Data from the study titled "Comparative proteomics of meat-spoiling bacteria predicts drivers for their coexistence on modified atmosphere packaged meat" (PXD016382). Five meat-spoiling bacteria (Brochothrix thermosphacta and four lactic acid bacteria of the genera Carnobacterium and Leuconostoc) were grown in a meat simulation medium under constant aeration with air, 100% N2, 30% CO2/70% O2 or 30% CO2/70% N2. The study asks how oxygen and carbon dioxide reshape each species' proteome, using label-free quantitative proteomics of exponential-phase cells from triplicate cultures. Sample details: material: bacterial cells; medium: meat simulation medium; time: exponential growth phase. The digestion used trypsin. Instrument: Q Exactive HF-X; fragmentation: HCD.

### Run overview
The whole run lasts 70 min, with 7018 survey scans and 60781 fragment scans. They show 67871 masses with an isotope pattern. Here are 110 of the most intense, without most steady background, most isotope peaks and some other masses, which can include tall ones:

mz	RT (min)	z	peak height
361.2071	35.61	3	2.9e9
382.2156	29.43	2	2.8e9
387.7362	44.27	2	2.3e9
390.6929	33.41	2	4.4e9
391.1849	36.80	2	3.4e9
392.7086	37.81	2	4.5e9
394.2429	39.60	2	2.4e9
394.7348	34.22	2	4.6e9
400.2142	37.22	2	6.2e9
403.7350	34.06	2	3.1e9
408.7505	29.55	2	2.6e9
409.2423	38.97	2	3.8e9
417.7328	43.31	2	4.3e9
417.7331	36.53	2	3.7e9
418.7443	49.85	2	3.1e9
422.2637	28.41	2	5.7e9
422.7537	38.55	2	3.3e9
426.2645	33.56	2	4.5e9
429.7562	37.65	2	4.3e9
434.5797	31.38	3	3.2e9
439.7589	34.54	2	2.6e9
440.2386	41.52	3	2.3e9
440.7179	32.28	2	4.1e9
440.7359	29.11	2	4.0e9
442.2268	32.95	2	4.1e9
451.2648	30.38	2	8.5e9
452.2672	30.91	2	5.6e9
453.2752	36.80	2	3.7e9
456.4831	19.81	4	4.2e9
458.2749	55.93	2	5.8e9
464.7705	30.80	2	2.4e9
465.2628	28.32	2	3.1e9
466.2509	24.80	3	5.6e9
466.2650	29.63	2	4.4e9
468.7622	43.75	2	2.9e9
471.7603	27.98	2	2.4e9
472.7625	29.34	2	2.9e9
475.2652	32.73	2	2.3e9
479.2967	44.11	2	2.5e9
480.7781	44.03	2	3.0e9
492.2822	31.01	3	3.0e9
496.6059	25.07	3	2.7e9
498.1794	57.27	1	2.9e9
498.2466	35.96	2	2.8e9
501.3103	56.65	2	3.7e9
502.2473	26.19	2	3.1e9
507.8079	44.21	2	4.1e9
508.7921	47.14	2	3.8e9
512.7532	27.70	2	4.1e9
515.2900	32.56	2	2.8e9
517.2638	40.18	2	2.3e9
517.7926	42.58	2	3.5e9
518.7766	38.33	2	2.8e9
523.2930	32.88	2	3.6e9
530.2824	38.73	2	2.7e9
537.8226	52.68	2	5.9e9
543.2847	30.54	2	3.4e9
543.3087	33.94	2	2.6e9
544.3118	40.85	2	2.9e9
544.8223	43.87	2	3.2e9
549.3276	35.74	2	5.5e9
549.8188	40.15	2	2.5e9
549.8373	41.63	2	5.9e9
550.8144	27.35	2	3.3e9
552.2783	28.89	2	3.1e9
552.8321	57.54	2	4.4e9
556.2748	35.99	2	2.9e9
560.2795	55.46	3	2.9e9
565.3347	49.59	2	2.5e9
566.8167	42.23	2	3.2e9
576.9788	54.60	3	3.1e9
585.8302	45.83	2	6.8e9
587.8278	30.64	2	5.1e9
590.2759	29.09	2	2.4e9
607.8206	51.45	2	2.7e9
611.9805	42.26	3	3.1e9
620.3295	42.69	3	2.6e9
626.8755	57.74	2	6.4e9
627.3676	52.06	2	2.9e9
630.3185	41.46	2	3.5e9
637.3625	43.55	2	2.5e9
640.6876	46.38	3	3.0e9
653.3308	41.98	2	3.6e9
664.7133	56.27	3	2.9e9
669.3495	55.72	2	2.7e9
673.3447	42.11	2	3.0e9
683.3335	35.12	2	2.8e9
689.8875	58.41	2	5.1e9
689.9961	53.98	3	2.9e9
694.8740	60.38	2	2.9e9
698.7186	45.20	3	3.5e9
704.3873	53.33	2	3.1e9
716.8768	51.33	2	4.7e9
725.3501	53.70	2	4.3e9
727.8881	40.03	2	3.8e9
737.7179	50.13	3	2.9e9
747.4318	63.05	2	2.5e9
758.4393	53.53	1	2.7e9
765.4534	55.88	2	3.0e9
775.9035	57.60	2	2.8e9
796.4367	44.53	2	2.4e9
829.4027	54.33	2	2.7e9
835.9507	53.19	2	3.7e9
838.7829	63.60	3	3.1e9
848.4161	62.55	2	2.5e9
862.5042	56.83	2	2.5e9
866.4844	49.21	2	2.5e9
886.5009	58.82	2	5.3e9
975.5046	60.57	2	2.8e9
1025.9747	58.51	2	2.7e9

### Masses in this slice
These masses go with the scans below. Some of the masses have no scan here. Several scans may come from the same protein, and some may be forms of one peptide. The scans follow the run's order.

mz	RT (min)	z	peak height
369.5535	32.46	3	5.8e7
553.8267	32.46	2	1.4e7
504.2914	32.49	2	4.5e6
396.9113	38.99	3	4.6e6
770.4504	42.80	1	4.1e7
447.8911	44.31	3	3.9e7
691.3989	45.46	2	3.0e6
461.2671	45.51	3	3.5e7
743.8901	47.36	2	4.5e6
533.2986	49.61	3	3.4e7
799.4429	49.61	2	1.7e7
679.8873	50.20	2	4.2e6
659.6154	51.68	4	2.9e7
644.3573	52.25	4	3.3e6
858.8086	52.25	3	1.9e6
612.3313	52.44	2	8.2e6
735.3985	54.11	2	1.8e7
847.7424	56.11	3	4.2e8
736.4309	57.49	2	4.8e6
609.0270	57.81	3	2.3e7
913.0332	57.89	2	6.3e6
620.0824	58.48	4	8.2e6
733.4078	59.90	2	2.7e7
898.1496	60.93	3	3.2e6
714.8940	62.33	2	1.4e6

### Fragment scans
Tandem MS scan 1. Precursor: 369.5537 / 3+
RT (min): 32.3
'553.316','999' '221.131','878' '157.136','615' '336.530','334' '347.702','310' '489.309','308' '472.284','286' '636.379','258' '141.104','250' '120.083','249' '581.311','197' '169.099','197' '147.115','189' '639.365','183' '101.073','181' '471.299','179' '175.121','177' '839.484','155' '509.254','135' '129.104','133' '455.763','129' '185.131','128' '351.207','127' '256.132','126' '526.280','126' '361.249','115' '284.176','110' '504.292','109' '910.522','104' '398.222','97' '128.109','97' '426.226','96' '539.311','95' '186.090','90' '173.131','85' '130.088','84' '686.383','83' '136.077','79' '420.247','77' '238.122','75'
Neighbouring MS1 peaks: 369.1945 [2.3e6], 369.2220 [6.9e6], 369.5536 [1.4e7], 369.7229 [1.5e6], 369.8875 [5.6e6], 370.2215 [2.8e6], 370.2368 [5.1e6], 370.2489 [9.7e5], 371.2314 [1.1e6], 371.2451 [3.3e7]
Assigned peaks:
147.115 → y1 +K
284.176 → y2 +H
398.222 → y3 +N
526.280 → y4 +Q
639.365 → y5 +L
839.484 → y7 +SI
420.247 → y7^2
910.522 → y8 +A
455.763 → y8^2
504.292 → y9^2 +P
336.530 → y9^3
129.104 → y1-H2O
130.088 → y1-NH3
509.254 → y4-NH3
101.073 → immonium Q
Best hit: VPASILQNHK
Confidence: 0.99
Protein: Glucosamine-6-phosphate deaminase (nagB, A0AB35FYL1)

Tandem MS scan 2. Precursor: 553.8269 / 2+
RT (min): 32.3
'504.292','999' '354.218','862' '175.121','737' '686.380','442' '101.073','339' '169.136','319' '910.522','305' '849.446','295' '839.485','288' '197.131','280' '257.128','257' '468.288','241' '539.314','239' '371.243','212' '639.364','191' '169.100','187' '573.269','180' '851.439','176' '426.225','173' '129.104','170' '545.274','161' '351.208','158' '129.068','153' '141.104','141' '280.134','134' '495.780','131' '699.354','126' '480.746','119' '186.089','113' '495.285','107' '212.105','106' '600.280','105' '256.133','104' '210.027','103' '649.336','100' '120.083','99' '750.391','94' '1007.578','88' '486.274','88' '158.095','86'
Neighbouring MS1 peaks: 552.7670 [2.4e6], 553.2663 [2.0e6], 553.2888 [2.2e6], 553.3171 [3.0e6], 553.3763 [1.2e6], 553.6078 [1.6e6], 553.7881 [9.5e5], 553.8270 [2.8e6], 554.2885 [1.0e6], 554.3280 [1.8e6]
The same neutral mass as scan 1, in a different charge state and at about the same time. The peaks in common include scan 1's y5, y7, y8 and y9^2.
Assigned peaks:
639.364 → y5
839.485 → y7 +SI
910.522 → y8 +A
1007.578 → y9 +P
504.292 → y9^2
197.131 → b2 +VP
468.288 → b5 +ASI
129.104 → y1-H2O
495.285 → y9-H2O^2
495.780 → y9-NH3^2
169.136 → a2
256.133 → PAS internal
101.073 → immonium Q
Best hit: VPASILQNHK
Confidence: 0.90
Protein: Glucosamine-6-phosphate deaminase (nagB, A0AB35FYL1)
Likely co-fragmented peptide: AGQYFINHR [z=2] - b2 129.068, y1 175.121, b3 257.128, y3 426.225, y4 539.314, y5 686.380, y6 849.446

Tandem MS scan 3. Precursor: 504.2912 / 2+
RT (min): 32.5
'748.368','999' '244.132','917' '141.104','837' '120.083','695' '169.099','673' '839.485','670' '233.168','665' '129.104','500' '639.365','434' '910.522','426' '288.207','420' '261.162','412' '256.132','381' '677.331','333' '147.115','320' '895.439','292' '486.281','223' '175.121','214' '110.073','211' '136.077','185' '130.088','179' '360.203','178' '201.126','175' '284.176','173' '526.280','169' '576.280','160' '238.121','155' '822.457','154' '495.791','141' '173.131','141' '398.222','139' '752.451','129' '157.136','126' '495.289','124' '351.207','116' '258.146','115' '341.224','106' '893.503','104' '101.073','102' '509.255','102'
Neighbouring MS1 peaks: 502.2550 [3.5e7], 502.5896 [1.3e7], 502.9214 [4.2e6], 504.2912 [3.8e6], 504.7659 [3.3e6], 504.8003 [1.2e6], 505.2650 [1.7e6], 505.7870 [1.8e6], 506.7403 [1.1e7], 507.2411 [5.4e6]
Against scan 2, this peptide measures about 99.07 Da lighter. The two peak together, so the shorter may have broken off the longer in the ion source. Recurring here: that scan's y5, y7 and y8.
Assigned peaks:
147.115 → y1 +K
284.176 → y2 +H
398.222 → y3 +N
526.280 → y4 +Q
639.365 → y5 +L
752.451 → y6 +I
839.485 → y7 +S
910.522 → y8 +A
169.099 → b2 +PA
256.132 → b3 +S
129.104 → y1-H2O
130.088 → y1-NH3
509.255 → y4-NH3
822.457 → y7-NH3
893.503 → y8-NH3
238.121 → b3-H2O
351.207 → b4-H2O
141.104 → a2
495.289 → parent-H2O^2
173.131 → SI-CO internal
201.126 → SI internal
101.073 → immonium Q
110.073 → immonium H
495.791 → parent-H2O^2 isotope
Best hit: PASILQNHK
Confidence: 0.99
Protein: Glucosamine-6-phosphate deaminase (nagB, A0AB35FYL1)

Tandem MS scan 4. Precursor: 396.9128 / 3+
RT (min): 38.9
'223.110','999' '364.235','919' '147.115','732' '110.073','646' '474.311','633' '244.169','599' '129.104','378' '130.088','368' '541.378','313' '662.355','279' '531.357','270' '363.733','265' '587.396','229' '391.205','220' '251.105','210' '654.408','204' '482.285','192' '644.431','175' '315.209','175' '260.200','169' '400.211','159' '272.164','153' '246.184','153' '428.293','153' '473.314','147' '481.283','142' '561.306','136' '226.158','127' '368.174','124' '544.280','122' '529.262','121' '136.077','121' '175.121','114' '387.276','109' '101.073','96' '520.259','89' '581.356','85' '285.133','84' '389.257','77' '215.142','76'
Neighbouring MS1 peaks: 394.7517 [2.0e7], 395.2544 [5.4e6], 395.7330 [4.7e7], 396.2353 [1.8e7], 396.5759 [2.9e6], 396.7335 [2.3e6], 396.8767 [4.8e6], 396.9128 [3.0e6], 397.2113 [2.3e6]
Assigned peaks:
147.115 → y1 +K
260.200 → y2 +I
531.357 → y5 +SAI
544.280 → b5
129.104 → y1-H2O
130.088 → y1-NH3
272.164 → ISA internal
Best hit: ANKETISAIIK at M+1
Confidence: 0.85
Other candidates: other (0.15)
Protein: DsbA family protein (KII88_01260, A0AB35FX92)

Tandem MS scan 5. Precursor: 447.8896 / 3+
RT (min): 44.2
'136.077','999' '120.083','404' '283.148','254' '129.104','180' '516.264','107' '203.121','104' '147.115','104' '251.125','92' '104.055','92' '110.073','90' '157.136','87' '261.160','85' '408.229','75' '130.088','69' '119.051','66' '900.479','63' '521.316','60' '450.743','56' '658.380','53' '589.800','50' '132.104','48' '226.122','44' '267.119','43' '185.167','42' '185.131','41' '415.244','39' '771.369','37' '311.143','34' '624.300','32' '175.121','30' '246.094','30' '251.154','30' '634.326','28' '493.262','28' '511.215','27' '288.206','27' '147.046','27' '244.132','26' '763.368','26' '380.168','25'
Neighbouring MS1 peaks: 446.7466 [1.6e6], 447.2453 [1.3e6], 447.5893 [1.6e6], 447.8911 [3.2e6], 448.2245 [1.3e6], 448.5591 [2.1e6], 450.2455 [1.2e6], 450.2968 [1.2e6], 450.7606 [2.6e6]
Assigned peaks:
147.115 → y1 +K
261.160 → y2 +N
408.229 → y3 +F
521.316 → y4 +L
658.380 → y5 +H
900.479 → y7 +NQ
450.743 → y7^2
516.264 → y8^2 +M
589.800 → y9^2 +F
311.143 → b2 +YF
129.104 → y1-H2O
130.088 → y1-NH3
244.132 → y2-NH3
283.148 → a2
246.094 → MN internal
251.154 → HL internal
511.215 → MNQH internal
104.055 → immonium M
110.073 → immonium H
120.083 → immonium F
136.077 → immonium Y
Best hit: YFMNQHLFNK
Confidence: 0.99
Protein: Glucosamine-6-phosphate deaminase (nagB, A0AB35FYL1)

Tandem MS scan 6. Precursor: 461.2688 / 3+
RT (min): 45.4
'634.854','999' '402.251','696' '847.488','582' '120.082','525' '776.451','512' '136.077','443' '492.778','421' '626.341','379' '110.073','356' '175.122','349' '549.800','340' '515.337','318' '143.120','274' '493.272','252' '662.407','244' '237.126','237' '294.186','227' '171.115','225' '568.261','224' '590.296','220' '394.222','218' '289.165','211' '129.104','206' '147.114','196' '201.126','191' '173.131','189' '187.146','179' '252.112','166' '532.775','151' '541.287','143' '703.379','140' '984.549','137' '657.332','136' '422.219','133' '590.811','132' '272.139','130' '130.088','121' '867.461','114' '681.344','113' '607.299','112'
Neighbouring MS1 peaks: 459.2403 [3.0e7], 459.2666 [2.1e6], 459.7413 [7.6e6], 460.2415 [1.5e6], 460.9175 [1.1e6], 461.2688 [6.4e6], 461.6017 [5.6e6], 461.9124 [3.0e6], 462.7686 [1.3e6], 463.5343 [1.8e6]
Assigned peaks:
175.122 → y1 +R
289.165 → y2 +N
402.251 → y3 +I
515.337 → y4 +L
662.407 → y5 +F
776.451 → y6 +N
847.488 → y7 +A
984.549 → y8 +H
492.778 → y8^2
549.800 → y9^2 +N
634.854 → y11^2 +GI
171.115 → b2 +IG
867.461 → b8
272.139 → y2-NH3
541.287 → y9-NH3^2
626.341 → y11-NH3^2
143.120 → a2
252.112 → NH internal
422.219 → GINH internal
110.073 → immonium H
120.082 → immonium F
Best hit: IGINHANFLINR
Confidence: 0.99
Protein: DsbA family protein (KII88_01260, A0AB35FX92)

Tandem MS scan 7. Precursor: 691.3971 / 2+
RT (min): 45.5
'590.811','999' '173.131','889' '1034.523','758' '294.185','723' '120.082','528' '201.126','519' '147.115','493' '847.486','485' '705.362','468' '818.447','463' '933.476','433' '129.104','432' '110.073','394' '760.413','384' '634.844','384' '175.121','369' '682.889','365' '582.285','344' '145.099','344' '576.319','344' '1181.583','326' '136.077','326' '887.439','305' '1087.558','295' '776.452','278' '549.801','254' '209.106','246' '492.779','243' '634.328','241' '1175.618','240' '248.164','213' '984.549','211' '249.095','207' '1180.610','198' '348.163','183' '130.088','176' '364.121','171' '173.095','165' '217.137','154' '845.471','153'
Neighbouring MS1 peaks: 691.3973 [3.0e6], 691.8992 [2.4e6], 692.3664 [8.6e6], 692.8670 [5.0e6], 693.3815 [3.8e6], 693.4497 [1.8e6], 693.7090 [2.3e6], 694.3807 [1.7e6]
The same neutral mass as scan 6, in a different charge state and at about the same time. The peaks in common include that scan's y1, y6, y7, y8, y8^2 and y9^2.
Assigned peaks:
175.121 → y1 +R
776.452 → y6
847.486 → y7 +A
984.549 → y8 +H
492.779 → y8^2
549.801 → y9^2 +N
682.889 → parent-NH3^2
110.073 → immonium H
120.082 → immonium F
Best hit: IGINHANFLINR
Confidence: 0.99
Protein: DsbA family protein (KII88_01260, A0AB35FX92)
Likely co-fragmented peptide: SLM(+15.99)TDLENSSLR [z=2] - b2 201.126, b3 348.163, y5 576.319, y6 705.362, y7 818.447, y8 933.476, y9 1034.523

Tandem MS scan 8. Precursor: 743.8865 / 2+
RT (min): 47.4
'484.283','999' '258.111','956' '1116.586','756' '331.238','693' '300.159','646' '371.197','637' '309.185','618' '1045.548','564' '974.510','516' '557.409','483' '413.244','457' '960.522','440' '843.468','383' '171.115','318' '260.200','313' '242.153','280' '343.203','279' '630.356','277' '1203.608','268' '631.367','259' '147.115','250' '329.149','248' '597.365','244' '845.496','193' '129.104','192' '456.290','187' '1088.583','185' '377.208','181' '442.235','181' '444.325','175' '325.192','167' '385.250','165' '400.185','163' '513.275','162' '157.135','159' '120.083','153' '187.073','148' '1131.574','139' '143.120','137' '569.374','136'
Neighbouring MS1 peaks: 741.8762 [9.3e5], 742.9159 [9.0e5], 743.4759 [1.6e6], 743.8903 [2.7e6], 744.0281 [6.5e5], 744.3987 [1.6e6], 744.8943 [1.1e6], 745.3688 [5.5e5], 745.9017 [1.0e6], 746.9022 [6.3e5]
Assigned peaks:
147.115 → y1 +K
377.208 → y3 +TE
630.356 → y6 +GPV
843.468 → y8 +VN
974.510 → y9 +M
1045.548 → y10 +A
1116.586 → y11 +A
187.073 → b2 +AD
258.111 → b3 +A
371.197 → b4 +I
442.235 → b5 +A
513.275 → b6 +A
129.104 → y1-H2O
343.203 → a4
300.159 → DAI internal
Best hit: ADAIAAMVNGPVTEK
Confidence: 0.90
Protein: Glucosamine-6-phosphate deaminase (nagB, A0AB35FYL1)

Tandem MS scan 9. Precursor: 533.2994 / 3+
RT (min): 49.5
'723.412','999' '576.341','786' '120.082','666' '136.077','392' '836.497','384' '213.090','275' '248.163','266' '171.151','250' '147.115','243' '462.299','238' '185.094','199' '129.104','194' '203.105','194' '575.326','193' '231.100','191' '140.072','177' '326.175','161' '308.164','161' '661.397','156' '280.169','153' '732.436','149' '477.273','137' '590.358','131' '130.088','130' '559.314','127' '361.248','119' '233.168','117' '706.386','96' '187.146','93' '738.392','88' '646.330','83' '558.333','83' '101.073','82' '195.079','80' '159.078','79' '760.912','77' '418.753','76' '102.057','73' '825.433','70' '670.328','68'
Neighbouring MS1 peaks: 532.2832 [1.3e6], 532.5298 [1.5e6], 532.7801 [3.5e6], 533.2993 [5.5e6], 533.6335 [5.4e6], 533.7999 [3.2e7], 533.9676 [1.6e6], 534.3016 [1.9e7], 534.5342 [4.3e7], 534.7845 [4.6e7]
Assigned peaks:
147.115 → y1 +K
477.273 → y5
590.358 → y6 +L
661.397 → y7 +A
732.436 → y8 +A
575.326 → b5
738.392 → b6 +Y
129.104 → y1-H2O
130.088 → y1-NH3
101.073 → immonium Q
120.082 → immonium F
136.077 → immonium Y
Best hit: KAFDIYQAALSSGVK
Confidence: 0.99
Protein: Glucosamine-6-phosphate deaminase (nagB, A0AB35FYL1)
Likely co-fragmented peptide: ETLFNTLTK [z=2] - b2 231.100, y2 248.163, y3 361.248, y4 462.299, y5 576.341, y6 723.412, y7 836.497

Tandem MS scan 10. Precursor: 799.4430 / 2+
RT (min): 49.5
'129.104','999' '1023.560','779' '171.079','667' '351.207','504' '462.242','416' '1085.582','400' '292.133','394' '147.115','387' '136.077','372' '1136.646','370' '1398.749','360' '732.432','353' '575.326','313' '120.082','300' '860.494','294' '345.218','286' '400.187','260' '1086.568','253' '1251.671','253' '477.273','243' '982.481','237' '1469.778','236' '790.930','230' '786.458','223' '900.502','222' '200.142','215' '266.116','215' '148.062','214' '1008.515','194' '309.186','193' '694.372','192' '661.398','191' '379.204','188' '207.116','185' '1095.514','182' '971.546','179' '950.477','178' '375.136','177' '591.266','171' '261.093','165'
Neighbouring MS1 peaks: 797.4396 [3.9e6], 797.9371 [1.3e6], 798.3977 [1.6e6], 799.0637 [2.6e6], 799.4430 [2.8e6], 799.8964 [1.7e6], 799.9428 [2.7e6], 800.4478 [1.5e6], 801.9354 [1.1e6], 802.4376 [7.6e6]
Same neutral mass as scan 9, at another charge and at about the same time. The peaks in common include scan 9's b5, y1, y5, y7 and y8.
Assigned peaks:
147.115 → y1 +K
477.273 → y5
661.398 → y7 +AL
732.432 → y8 +A
860.494 → y9 +Q
1023.560 → y10 +Y
1136.646 → y11 +I
1251.671 → y12 +D
1398.749 → y13 +F
1469.778 → y14 +A
200.142 → b2 +KA
462.242 → b4 +FD
575.326 → b5 +I
1008.515 → b9
129.104 → y1-H2O
790.930 → parent-NH3^2
292.133 → YQ internal
120.082 → immonium F
136.077 → immonium Y
Best hit: KAFDIYQAALSSGVK
Confidence: 0.99
Protein: Glucosamine-6-phosphate deaminase (nagB, A0AB35FYL1)

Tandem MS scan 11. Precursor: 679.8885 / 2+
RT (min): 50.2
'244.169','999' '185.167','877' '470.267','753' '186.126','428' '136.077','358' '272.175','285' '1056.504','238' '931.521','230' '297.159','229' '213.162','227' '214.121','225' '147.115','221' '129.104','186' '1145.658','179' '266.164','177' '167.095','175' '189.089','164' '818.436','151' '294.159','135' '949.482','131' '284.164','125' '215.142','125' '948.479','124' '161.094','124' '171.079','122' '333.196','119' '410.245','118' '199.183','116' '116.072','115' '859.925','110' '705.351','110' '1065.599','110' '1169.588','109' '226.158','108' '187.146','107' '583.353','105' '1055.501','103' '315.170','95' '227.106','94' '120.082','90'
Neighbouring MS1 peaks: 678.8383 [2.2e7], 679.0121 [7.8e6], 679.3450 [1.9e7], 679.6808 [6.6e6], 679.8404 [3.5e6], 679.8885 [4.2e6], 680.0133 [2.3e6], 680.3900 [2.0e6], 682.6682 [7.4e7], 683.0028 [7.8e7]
Assigned peaks:
147.115 → y1 +K
705.351 → y7
818.436 → y8 +I
931.521 → y9 +I
1145.658 → y11 +TI
214.121 → b2 +NV
315.170 → b3 +T
129.104 → y1-H2O
297.159 → b3-H2O
410.245 → b4-H2O
186.126 → a2
Best hit: NVTIIIDEAAATK
Confidence: 0.99
Protein: Glucosamine-6-phosphate deaminase (nagB, A0AB35FYL1)

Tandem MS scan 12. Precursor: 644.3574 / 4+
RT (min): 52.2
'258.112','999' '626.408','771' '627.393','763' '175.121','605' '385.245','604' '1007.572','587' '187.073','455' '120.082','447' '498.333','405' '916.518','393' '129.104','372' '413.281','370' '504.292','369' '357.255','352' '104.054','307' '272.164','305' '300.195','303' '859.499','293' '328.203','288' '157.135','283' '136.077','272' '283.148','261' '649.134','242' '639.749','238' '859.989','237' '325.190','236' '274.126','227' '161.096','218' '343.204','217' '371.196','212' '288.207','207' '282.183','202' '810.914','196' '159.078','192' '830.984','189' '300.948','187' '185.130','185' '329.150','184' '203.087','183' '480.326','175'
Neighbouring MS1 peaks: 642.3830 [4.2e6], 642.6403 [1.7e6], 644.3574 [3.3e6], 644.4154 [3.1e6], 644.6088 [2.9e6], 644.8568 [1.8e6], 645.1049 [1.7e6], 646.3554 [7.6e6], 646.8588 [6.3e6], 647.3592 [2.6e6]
Against scan 8, the neutral mass is about 1087.64 Da heavier. Shared peaks include scan 8's b2, b3 and b4.
Assigned peaks:
1007.572 → y9
504.292 → y9^2
830.984 → y15^2
859.499 → y16^2 +G
916.518 → y17^2 +N
187.073 → b2 +AD
258.112 → b3 +A
371.196 → b4 +I
129.104 → y1-H2O
159.078 → a2
343.204 → a4
272.164 → ASI internal
274.126 → AAM internal
104.054 → immonium M
Best hit: ADAIAAMVNGPVTEKVPASILQNHK
Confidence: 0.90
Protein: Glucosamine-6-phosphate deaminase (nagB, A0AB35FYL1)

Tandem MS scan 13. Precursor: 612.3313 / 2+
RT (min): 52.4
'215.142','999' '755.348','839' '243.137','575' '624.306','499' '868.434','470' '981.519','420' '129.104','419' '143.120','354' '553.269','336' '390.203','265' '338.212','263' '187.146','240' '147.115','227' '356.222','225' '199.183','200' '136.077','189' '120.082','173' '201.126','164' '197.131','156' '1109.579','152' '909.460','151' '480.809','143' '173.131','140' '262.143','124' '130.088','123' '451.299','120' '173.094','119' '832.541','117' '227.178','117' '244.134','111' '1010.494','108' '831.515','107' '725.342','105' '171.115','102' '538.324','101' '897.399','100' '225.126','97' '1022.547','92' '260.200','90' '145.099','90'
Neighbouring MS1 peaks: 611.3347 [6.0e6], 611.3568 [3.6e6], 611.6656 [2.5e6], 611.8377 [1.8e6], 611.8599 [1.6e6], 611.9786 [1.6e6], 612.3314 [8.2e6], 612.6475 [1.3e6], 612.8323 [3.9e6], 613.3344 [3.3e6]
Assigned peaks:
147.115 → y1 +K
262.143 → y2 +D
390.203 → y4 +GA
553.269 → y5 +Y
624.306 → y6 +A
755.348 → y7 +M
868.434 → y8 +L
981.519 → y9 +L
243.137 → b2 +EI
356.222 → b3 +L
129.104 → y1-H2O
130.088 → y1-NH3
244.134 → y2-H2O
225.126 → b2-H2O
338.212 → b3-H2O
451.299 → b4-H2O
215.142 → a2
199.183 → IL-CO internal
227.178 → IL internal
136.077 → immonium Y
Best hit: EILLMAYGADK
Confidence: 0.99
Protein: Glucosamine-6-phosphate deaminase (nagB, A0AB35FYL1)

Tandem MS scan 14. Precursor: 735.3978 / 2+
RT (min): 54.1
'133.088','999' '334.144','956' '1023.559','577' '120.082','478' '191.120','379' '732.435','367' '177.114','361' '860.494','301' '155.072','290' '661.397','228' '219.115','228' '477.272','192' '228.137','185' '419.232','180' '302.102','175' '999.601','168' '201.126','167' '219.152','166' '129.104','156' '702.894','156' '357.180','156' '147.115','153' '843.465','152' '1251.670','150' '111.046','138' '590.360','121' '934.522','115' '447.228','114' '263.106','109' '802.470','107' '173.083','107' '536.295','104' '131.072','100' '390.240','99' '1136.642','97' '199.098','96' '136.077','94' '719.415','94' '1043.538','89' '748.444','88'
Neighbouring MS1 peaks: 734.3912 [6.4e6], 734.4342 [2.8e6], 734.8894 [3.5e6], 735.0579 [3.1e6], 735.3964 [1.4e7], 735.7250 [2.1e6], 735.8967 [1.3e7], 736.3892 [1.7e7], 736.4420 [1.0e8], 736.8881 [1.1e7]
Relative to scan 10, this peptide measures about 128.09 Da lighter. Recurring here: that scan's y1, y5, y7, y8, y9, y10, y11 and y12. Shifted by that mass: that scan's b4 to 334.144 (b3 here), b5 to 447.228 (b4 here).
Assigned peaks:
147.115 → y1 +K
390.240 → y4 +SGV
477.272 → y5 +S
590.360 → y6 +L
661.397 → y7 +A
732.435 → y8 +A
860.494 → y9 +Q
1023.559 → y10 +Y
1136.642 → y11 +I
1251.670 → y12 +D
219.115 → b2 +AF
334.144 → b3 +D
447.228 → b4 +I
129.104 → y1-H2O
843.465 → y9-NH3
191.120 → a2
419.232 → a4
201.126 → LS internal
263.106 → FD internal
120.082 → immonium F
136.077 → immonium Y
Best hit: AFDIYQAALSSGVK
Confidence: 0.99
Protein: Glucosamine-6-phosphate deaminase (nagB, A0AB35FYL1)

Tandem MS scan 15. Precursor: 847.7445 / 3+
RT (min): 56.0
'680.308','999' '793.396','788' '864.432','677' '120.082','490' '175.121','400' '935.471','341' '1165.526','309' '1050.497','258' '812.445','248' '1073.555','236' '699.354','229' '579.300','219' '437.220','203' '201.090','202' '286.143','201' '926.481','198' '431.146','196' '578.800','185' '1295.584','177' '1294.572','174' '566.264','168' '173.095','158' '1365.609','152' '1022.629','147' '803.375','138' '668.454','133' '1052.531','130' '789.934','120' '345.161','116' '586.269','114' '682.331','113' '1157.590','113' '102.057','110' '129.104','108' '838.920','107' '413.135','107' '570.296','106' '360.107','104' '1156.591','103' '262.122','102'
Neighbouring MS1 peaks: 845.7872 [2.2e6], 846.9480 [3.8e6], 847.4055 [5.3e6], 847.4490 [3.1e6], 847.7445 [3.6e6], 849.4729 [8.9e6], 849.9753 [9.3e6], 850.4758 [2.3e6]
Assigned peaks:
1165.526 → y9
129.104 → b2^2 +KK
1156.591 → b10-H2O
1157.590 → b10-NH3
578.800 → b10-H2O^2
579.300 → b10-NH3^2
102.057 → immonium E
120.082 → immonium F
Best hit: KKAVDEQEVFAMYYDYDEAVK
Confidence: 0.60
Other candidates: other (0.40)
Protein: RNA helicase transcriptional accessory protein (tex, A0A1D2LP95, Brochothrix thermosphacta), if the peptide is right

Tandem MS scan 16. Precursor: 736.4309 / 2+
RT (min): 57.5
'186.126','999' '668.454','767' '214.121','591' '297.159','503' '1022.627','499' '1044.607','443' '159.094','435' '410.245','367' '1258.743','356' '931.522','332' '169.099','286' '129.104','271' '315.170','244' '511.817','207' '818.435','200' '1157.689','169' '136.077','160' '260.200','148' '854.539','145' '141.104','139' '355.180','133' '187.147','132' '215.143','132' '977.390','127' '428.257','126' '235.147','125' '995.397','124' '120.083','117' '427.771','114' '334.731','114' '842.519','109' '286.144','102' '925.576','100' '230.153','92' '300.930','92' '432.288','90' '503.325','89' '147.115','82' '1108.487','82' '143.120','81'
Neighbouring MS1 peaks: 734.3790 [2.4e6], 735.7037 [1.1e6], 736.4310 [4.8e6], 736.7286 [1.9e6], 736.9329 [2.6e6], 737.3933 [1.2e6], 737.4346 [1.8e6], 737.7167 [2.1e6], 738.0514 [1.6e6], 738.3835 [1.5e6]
Compared with scan 11, the neutral mass is about 113.08 Da heavier. The peaks in common include scan 11's b2 and b3. Shifted by that mass: that scan's y1 to 260.200 (y2 here), y7 to 818.435 (y8 here), y8 to 931.522 (y9 here), y9 to 1044.607 (y10 here), y11 to 1258.743 (y12 here).
Assigned peaks:
260.200 → y2 +KL
432.288 → y4 +AT
503.325 → y5 +A
818.435 → y8 +DEA
931.522 → y9 +I
1044.607 → y10 +I
1157.689 → y11 +I
1258.743 → y12 +T
214.121 → b2 +NV
315.170 → b3 +T
428.257 → b4 +I
297.159 → b3-H2O
410.245 → b4-H2O
186.126 → a2
187.147 → TI-CO internal
215.143 → TI internal
230.153 → TK internal
Best hit: NVTIIIDEAAATKL
Confidence: 0.99
Protein: Glucosamine-6-phosphate deaminase (nagB, A0AB35FYL1)

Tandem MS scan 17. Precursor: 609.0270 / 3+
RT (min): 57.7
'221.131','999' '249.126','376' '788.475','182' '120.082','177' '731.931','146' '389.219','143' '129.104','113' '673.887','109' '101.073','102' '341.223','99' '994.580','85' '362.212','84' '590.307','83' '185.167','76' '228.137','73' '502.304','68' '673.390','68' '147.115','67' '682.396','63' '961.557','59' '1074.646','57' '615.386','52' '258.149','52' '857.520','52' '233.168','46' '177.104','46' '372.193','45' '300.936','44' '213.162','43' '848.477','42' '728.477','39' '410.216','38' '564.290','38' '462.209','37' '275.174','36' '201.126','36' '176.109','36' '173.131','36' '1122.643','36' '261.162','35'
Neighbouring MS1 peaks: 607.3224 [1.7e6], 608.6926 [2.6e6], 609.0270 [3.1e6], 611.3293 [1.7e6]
Assigned peaks:
147.115 → y1 +K
275.174 → y2 +Q
389.219 → y3 +N
502.304 → y4 +I
615.386 → y5 +L
728.477 → y6 +L
857.520 → y7 +E
994.580 → y8 +H
1122.643 → y9 +Q
682.396 → y11^2 +QL
731.931 → y12^2 +V
788.475 → y13^2 +L
249.126 → b2 +TF
362.212 → b3 +L
129.104 → y1-H2O
258.149 → y2-NH3
372.193 → y3-NH3
673.390 → y11-H2O^2
673.887 → y11-NH3^2
221.131 → a2
185.167 → LV-CO internal
213.162 → LV internal
228.137 → VQ internal
233.168 → FL-CO internal
261.162 → FL internal
341.223 → LVQ internal
101.073 → immonium Q
120.082 → immonium F
Best hit: TFLVQLQHELLINQK at M+1
Confidence: 0.99
Protein: DsbA family protein (KII88_01260, A0AB35FX92)

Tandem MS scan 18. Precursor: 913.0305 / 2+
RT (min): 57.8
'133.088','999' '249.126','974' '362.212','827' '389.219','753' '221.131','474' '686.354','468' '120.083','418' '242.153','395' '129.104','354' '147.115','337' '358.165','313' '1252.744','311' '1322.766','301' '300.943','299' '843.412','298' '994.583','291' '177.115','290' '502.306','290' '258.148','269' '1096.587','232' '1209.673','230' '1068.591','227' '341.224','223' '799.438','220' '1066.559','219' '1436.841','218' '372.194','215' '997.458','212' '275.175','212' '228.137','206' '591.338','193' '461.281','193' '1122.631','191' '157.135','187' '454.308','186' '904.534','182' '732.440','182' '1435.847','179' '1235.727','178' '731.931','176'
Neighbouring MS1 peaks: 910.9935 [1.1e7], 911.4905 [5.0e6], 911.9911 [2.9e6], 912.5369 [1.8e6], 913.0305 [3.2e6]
Assigned peaks:
147.115 → y1 +K
275.175 → y2 +Q
389.219 → y3 +N
502.306 → y4 +I
994.583 → y8
1122.631 → y9 +Q
1235.727 → y10 +L
731.931 → y12^2 +VQ
249.126 → b2 +TF
362.212 → b3 +L
461.281 → b4 +V
1096.587 → b9
1209.673 → b10 +L
1322.766 → b11 +L
1435.847 → b12 +I
129.104 → y1-H2O
258.148 → y2-NH3
372.194 → y3-NH3
221.131 → a2
1068.591 → a9
228.137 → VQ internal
242.153 → QL internal
341.224 → LVQ internal
454.308 → LVQL internal
120.083 → immonium F
1436.841 → b12 isotope
Best hit: TFLVQLQHELLINQK at M+1
Confidence: 0.99
Protein: DsbA family protein (KII88_01260, A0AB35FX92)

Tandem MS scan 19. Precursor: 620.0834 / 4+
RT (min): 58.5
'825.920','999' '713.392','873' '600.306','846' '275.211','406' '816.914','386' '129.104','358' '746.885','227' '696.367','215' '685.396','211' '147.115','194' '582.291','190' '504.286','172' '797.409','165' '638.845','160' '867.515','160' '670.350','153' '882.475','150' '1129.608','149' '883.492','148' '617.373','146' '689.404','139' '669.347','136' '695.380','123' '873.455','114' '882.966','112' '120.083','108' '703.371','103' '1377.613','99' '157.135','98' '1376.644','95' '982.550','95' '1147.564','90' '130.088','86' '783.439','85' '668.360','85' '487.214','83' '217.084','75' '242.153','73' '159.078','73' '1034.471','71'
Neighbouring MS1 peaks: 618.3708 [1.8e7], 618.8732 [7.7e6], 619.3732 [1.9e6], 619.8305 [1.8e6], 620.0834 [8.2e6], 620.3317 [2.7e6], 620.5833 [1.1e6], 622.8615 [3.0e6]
Assigned peaks:
147.115 → y1 +K
713.392 → y6
1129.608 → y10
638.845 → y11^2 +F
696.367 → y12^2 +D
746.885 → y13^2 +T
600.306 → b11^2
129.104 → y1-H2O
130.088 → y1-NH3
695.380 → y6-H2O
873.455 → b16-NH3^2
120.083 → immonium F
Best hit: TPHSVSVKFTDFPYVGVWSPPK at M+2
Confidence: 0.80
Other candidates: other (0.20)
Protein: Aldose 1-epimerase family protein (RAK27_17895, A0AAW9KA81, Carnobacterium maltaromaticum), if the peptide is right

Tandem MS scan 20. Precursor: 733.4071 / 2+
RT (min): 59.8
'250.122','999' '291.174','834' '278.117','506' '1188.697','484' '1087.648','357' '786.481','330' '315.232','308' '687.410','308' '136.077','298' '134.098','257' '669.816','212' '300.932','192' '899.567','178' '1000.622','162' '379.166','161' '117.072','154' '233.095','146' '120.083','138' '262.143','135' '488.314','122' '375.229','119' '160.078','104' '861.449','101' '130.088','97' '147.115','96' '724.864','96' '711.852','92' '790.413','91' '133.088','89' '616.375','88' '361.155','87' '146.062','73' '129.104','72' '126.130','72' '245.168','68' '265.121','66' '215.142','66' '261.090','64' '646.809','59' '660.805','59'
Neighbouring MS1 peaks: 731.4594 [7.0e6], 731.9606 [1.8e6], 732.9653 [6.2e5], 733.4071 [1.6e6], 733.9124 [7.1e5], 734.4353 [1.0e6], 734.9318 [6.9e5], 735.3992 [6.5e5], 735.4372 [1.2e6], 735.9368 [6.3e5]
Assigned peaks:
147.115 → y1 +K
262.143 → y2 +D
375.229 → y3 +L
488.314 → y4 +L
616.375 → y5 +Q
687.410 → y6 +A
786.481 → y7 +V
899.567 → y8 +L
1000.622 → y9 +T
1087.648 → y10 +S
1188.697 → y11 +T
278.117 → b2 +NY
379.166 → b3 +T
129.104 → y1-H2O
130.088 → y1-NH3
261.090 → b2-NH3
361.155 → b3-H2O
250.122 → a2
215.142 → TL internal
265.121 → YT internal
136.077 → immonium Y
Best hit: NYTSTLVAQLLDK
Confidence: 0.99
Protein: DsbA family protein (KII88_01260, A0AB35FX92)

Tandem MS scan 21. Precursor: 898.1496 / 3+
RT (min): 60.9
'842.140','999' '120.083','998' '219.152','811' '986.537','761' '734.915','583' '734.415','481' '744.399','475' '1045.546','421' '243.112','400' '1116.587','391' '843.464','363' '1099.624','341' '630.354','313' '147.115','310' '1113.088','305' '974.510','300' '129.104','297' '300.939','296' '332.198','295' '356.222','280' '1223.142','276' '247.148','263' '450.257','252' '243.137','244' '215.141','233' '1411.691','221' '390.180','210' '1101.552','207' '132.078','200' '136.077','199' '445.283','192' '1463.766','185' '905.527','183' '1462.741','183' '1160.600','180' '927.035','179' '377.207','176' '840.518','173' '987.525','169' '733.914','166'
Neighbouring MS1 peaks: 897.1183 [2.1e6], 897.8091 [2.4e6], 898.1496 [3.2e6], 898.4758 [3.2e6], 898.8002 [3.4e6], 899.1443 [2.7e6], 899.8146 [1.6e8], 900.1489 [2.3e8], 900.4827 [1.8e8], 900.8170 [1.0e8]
Assigned peaks:
147.115 → y1 +K
377.207 → y3 +TE
630.354 → y6 +GPV
744.399 → y7 +N
843.464 → y8 +V
974.510 → y9 +M
1045.546 → y10 +A
1116.587 → y11 +A
243.137 → b2 +EI
356.222 → b3 +L
1462.741 → b14
129.104 → y1-H2O
215.141 → a2
136.077 → immonium Y
Best hit: EILLMAYGADKADAIAAMVNGPVTEK at M+1
Confidence: 0.90
Protein: Glucosamine-6-phosphate deaminase (nagB, A0AB35FYL1)

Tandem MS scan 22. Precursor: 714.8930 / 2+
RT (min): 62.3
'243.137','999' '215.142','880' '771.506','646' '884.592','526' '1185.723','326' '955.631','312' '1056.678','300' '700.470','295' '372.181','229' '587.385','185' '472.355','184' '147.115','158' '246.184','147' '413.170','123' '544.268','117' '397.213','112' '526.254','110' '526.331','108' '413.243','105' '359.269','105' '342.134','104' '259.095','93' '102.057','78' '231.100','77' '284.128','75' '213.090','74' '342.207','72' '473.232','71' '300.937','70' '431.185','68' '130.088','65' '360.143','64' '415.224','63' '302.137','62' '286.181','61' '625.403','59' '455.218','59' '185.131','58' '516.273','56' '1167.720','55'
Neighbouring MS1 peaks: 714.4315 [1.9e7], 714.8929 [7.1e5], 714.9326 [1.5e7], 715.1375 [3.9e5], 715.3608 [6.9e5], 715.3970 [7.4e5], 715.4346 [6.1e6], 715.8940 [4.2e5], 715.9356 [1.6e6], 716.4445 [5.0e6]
Assigned peaks:
147.115 → y1 +K
246.184 → y2 +V
359.269 → y3 +L
215.142 → b2 +TI
473.232 → b4 +EE
130.088 → y1-NH3
455.218 → b4-H2O
526.254 → b8-H2O^2
372.181 → IEE internal
102.057 → immonium E
Best hit: TIEERYNYLVK at M+1
Confidence: 0.99
Protein: RNA helicase transcriptional accessory protein (tex, A0A1D2LP95, Brochothrix thermosphacta)

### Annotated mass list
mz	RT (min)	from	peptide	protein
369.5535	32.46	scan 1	VPASILQNHK	nagB
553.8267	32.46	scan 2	VPASILQNHK	nagB
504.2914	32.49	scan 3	PASILQNHK	nagB
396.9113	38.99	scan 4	ANKETISAIIK at M+1	DsbA family protein (A0AB35FX92)
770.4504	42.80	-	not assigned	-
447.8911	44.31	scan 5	YFMNQHLFNK	nagB
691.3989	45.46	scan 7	IGINHANFLINR	DsbA family protein (A0AB35FX92)
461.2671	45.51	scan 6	IGINHANFLINR	DsbA family protein (A0AB35FX92)
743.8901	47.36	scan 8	ADAIAAMVNGPVTEK	nagB
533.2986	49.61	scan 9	KAFDIYQAALSSGVK	nagB
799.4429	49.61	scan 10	KAFDIYQAALSSGVK	nagB
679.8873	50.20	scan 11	NVTIIIDEAAATK	nagB
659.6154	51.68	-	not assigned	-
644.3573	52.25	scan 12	ADAIAAMVNGPVTEKVPASILQNHK	nagB
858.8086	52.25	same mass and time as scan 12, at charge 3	ADAIAAMVNGPVTEKVPASILQNHK	nagB
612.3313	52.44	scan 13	EILLMAYGADK	nagB
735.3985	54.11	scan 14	AFDIYQAALSSGVK	nagB
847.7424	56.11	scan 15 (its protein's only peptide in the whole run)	KKAVDEQEVFAMYYDYDEAVK (uncertain)	tex, if the peptide is right (rests on one peptide)
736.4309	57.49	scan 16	NVTIIIDEAAATKL	nagB
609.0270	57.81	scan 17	TFLVQLQHELLINQK at M+1	DsbA family protein (A0AB35FX92)
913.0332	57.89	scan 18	TFLVQLQHELLINQK at M+1	DsbA family protein (A0AB35FX92)
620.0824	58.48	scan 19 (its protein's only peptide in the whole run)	TPHSVSVKFTDFPYVGVWSPPK at M+2 (uncertain)	Aldose 1-epimerase family protein (A0AAW9KA81), if the peptide is right (rests on one peptide)
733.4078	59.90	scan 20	NYTSTLVAQLLDK	DsbA family protein (A0AB35FX92)
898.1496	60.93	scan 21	EILLMAYGADKADAIAAMVNGPVTEK at M+1	nagB
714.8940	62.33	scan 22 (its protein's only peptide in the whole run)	TIEERYNYLVK at M+1	tex (rests on one peptide)

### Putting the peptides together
- Scans 1, 2, 3, 5, 8, 9, 10, 11, 12, 13, 14, 16 and 21: 11 peptides of Glucosamine-6-phosphate deaminase (nagB, A0AB35FYL1). These scans cover residues 15-29, 77-86 and 184-233 of its 233 residues.
- Scans 4, 6, 7, 17, 18 and 20: 4 peptides of DsbA family protein (KII88_01260, A0AB35FX92). These scans cover residues 89-139 of its 202 residues.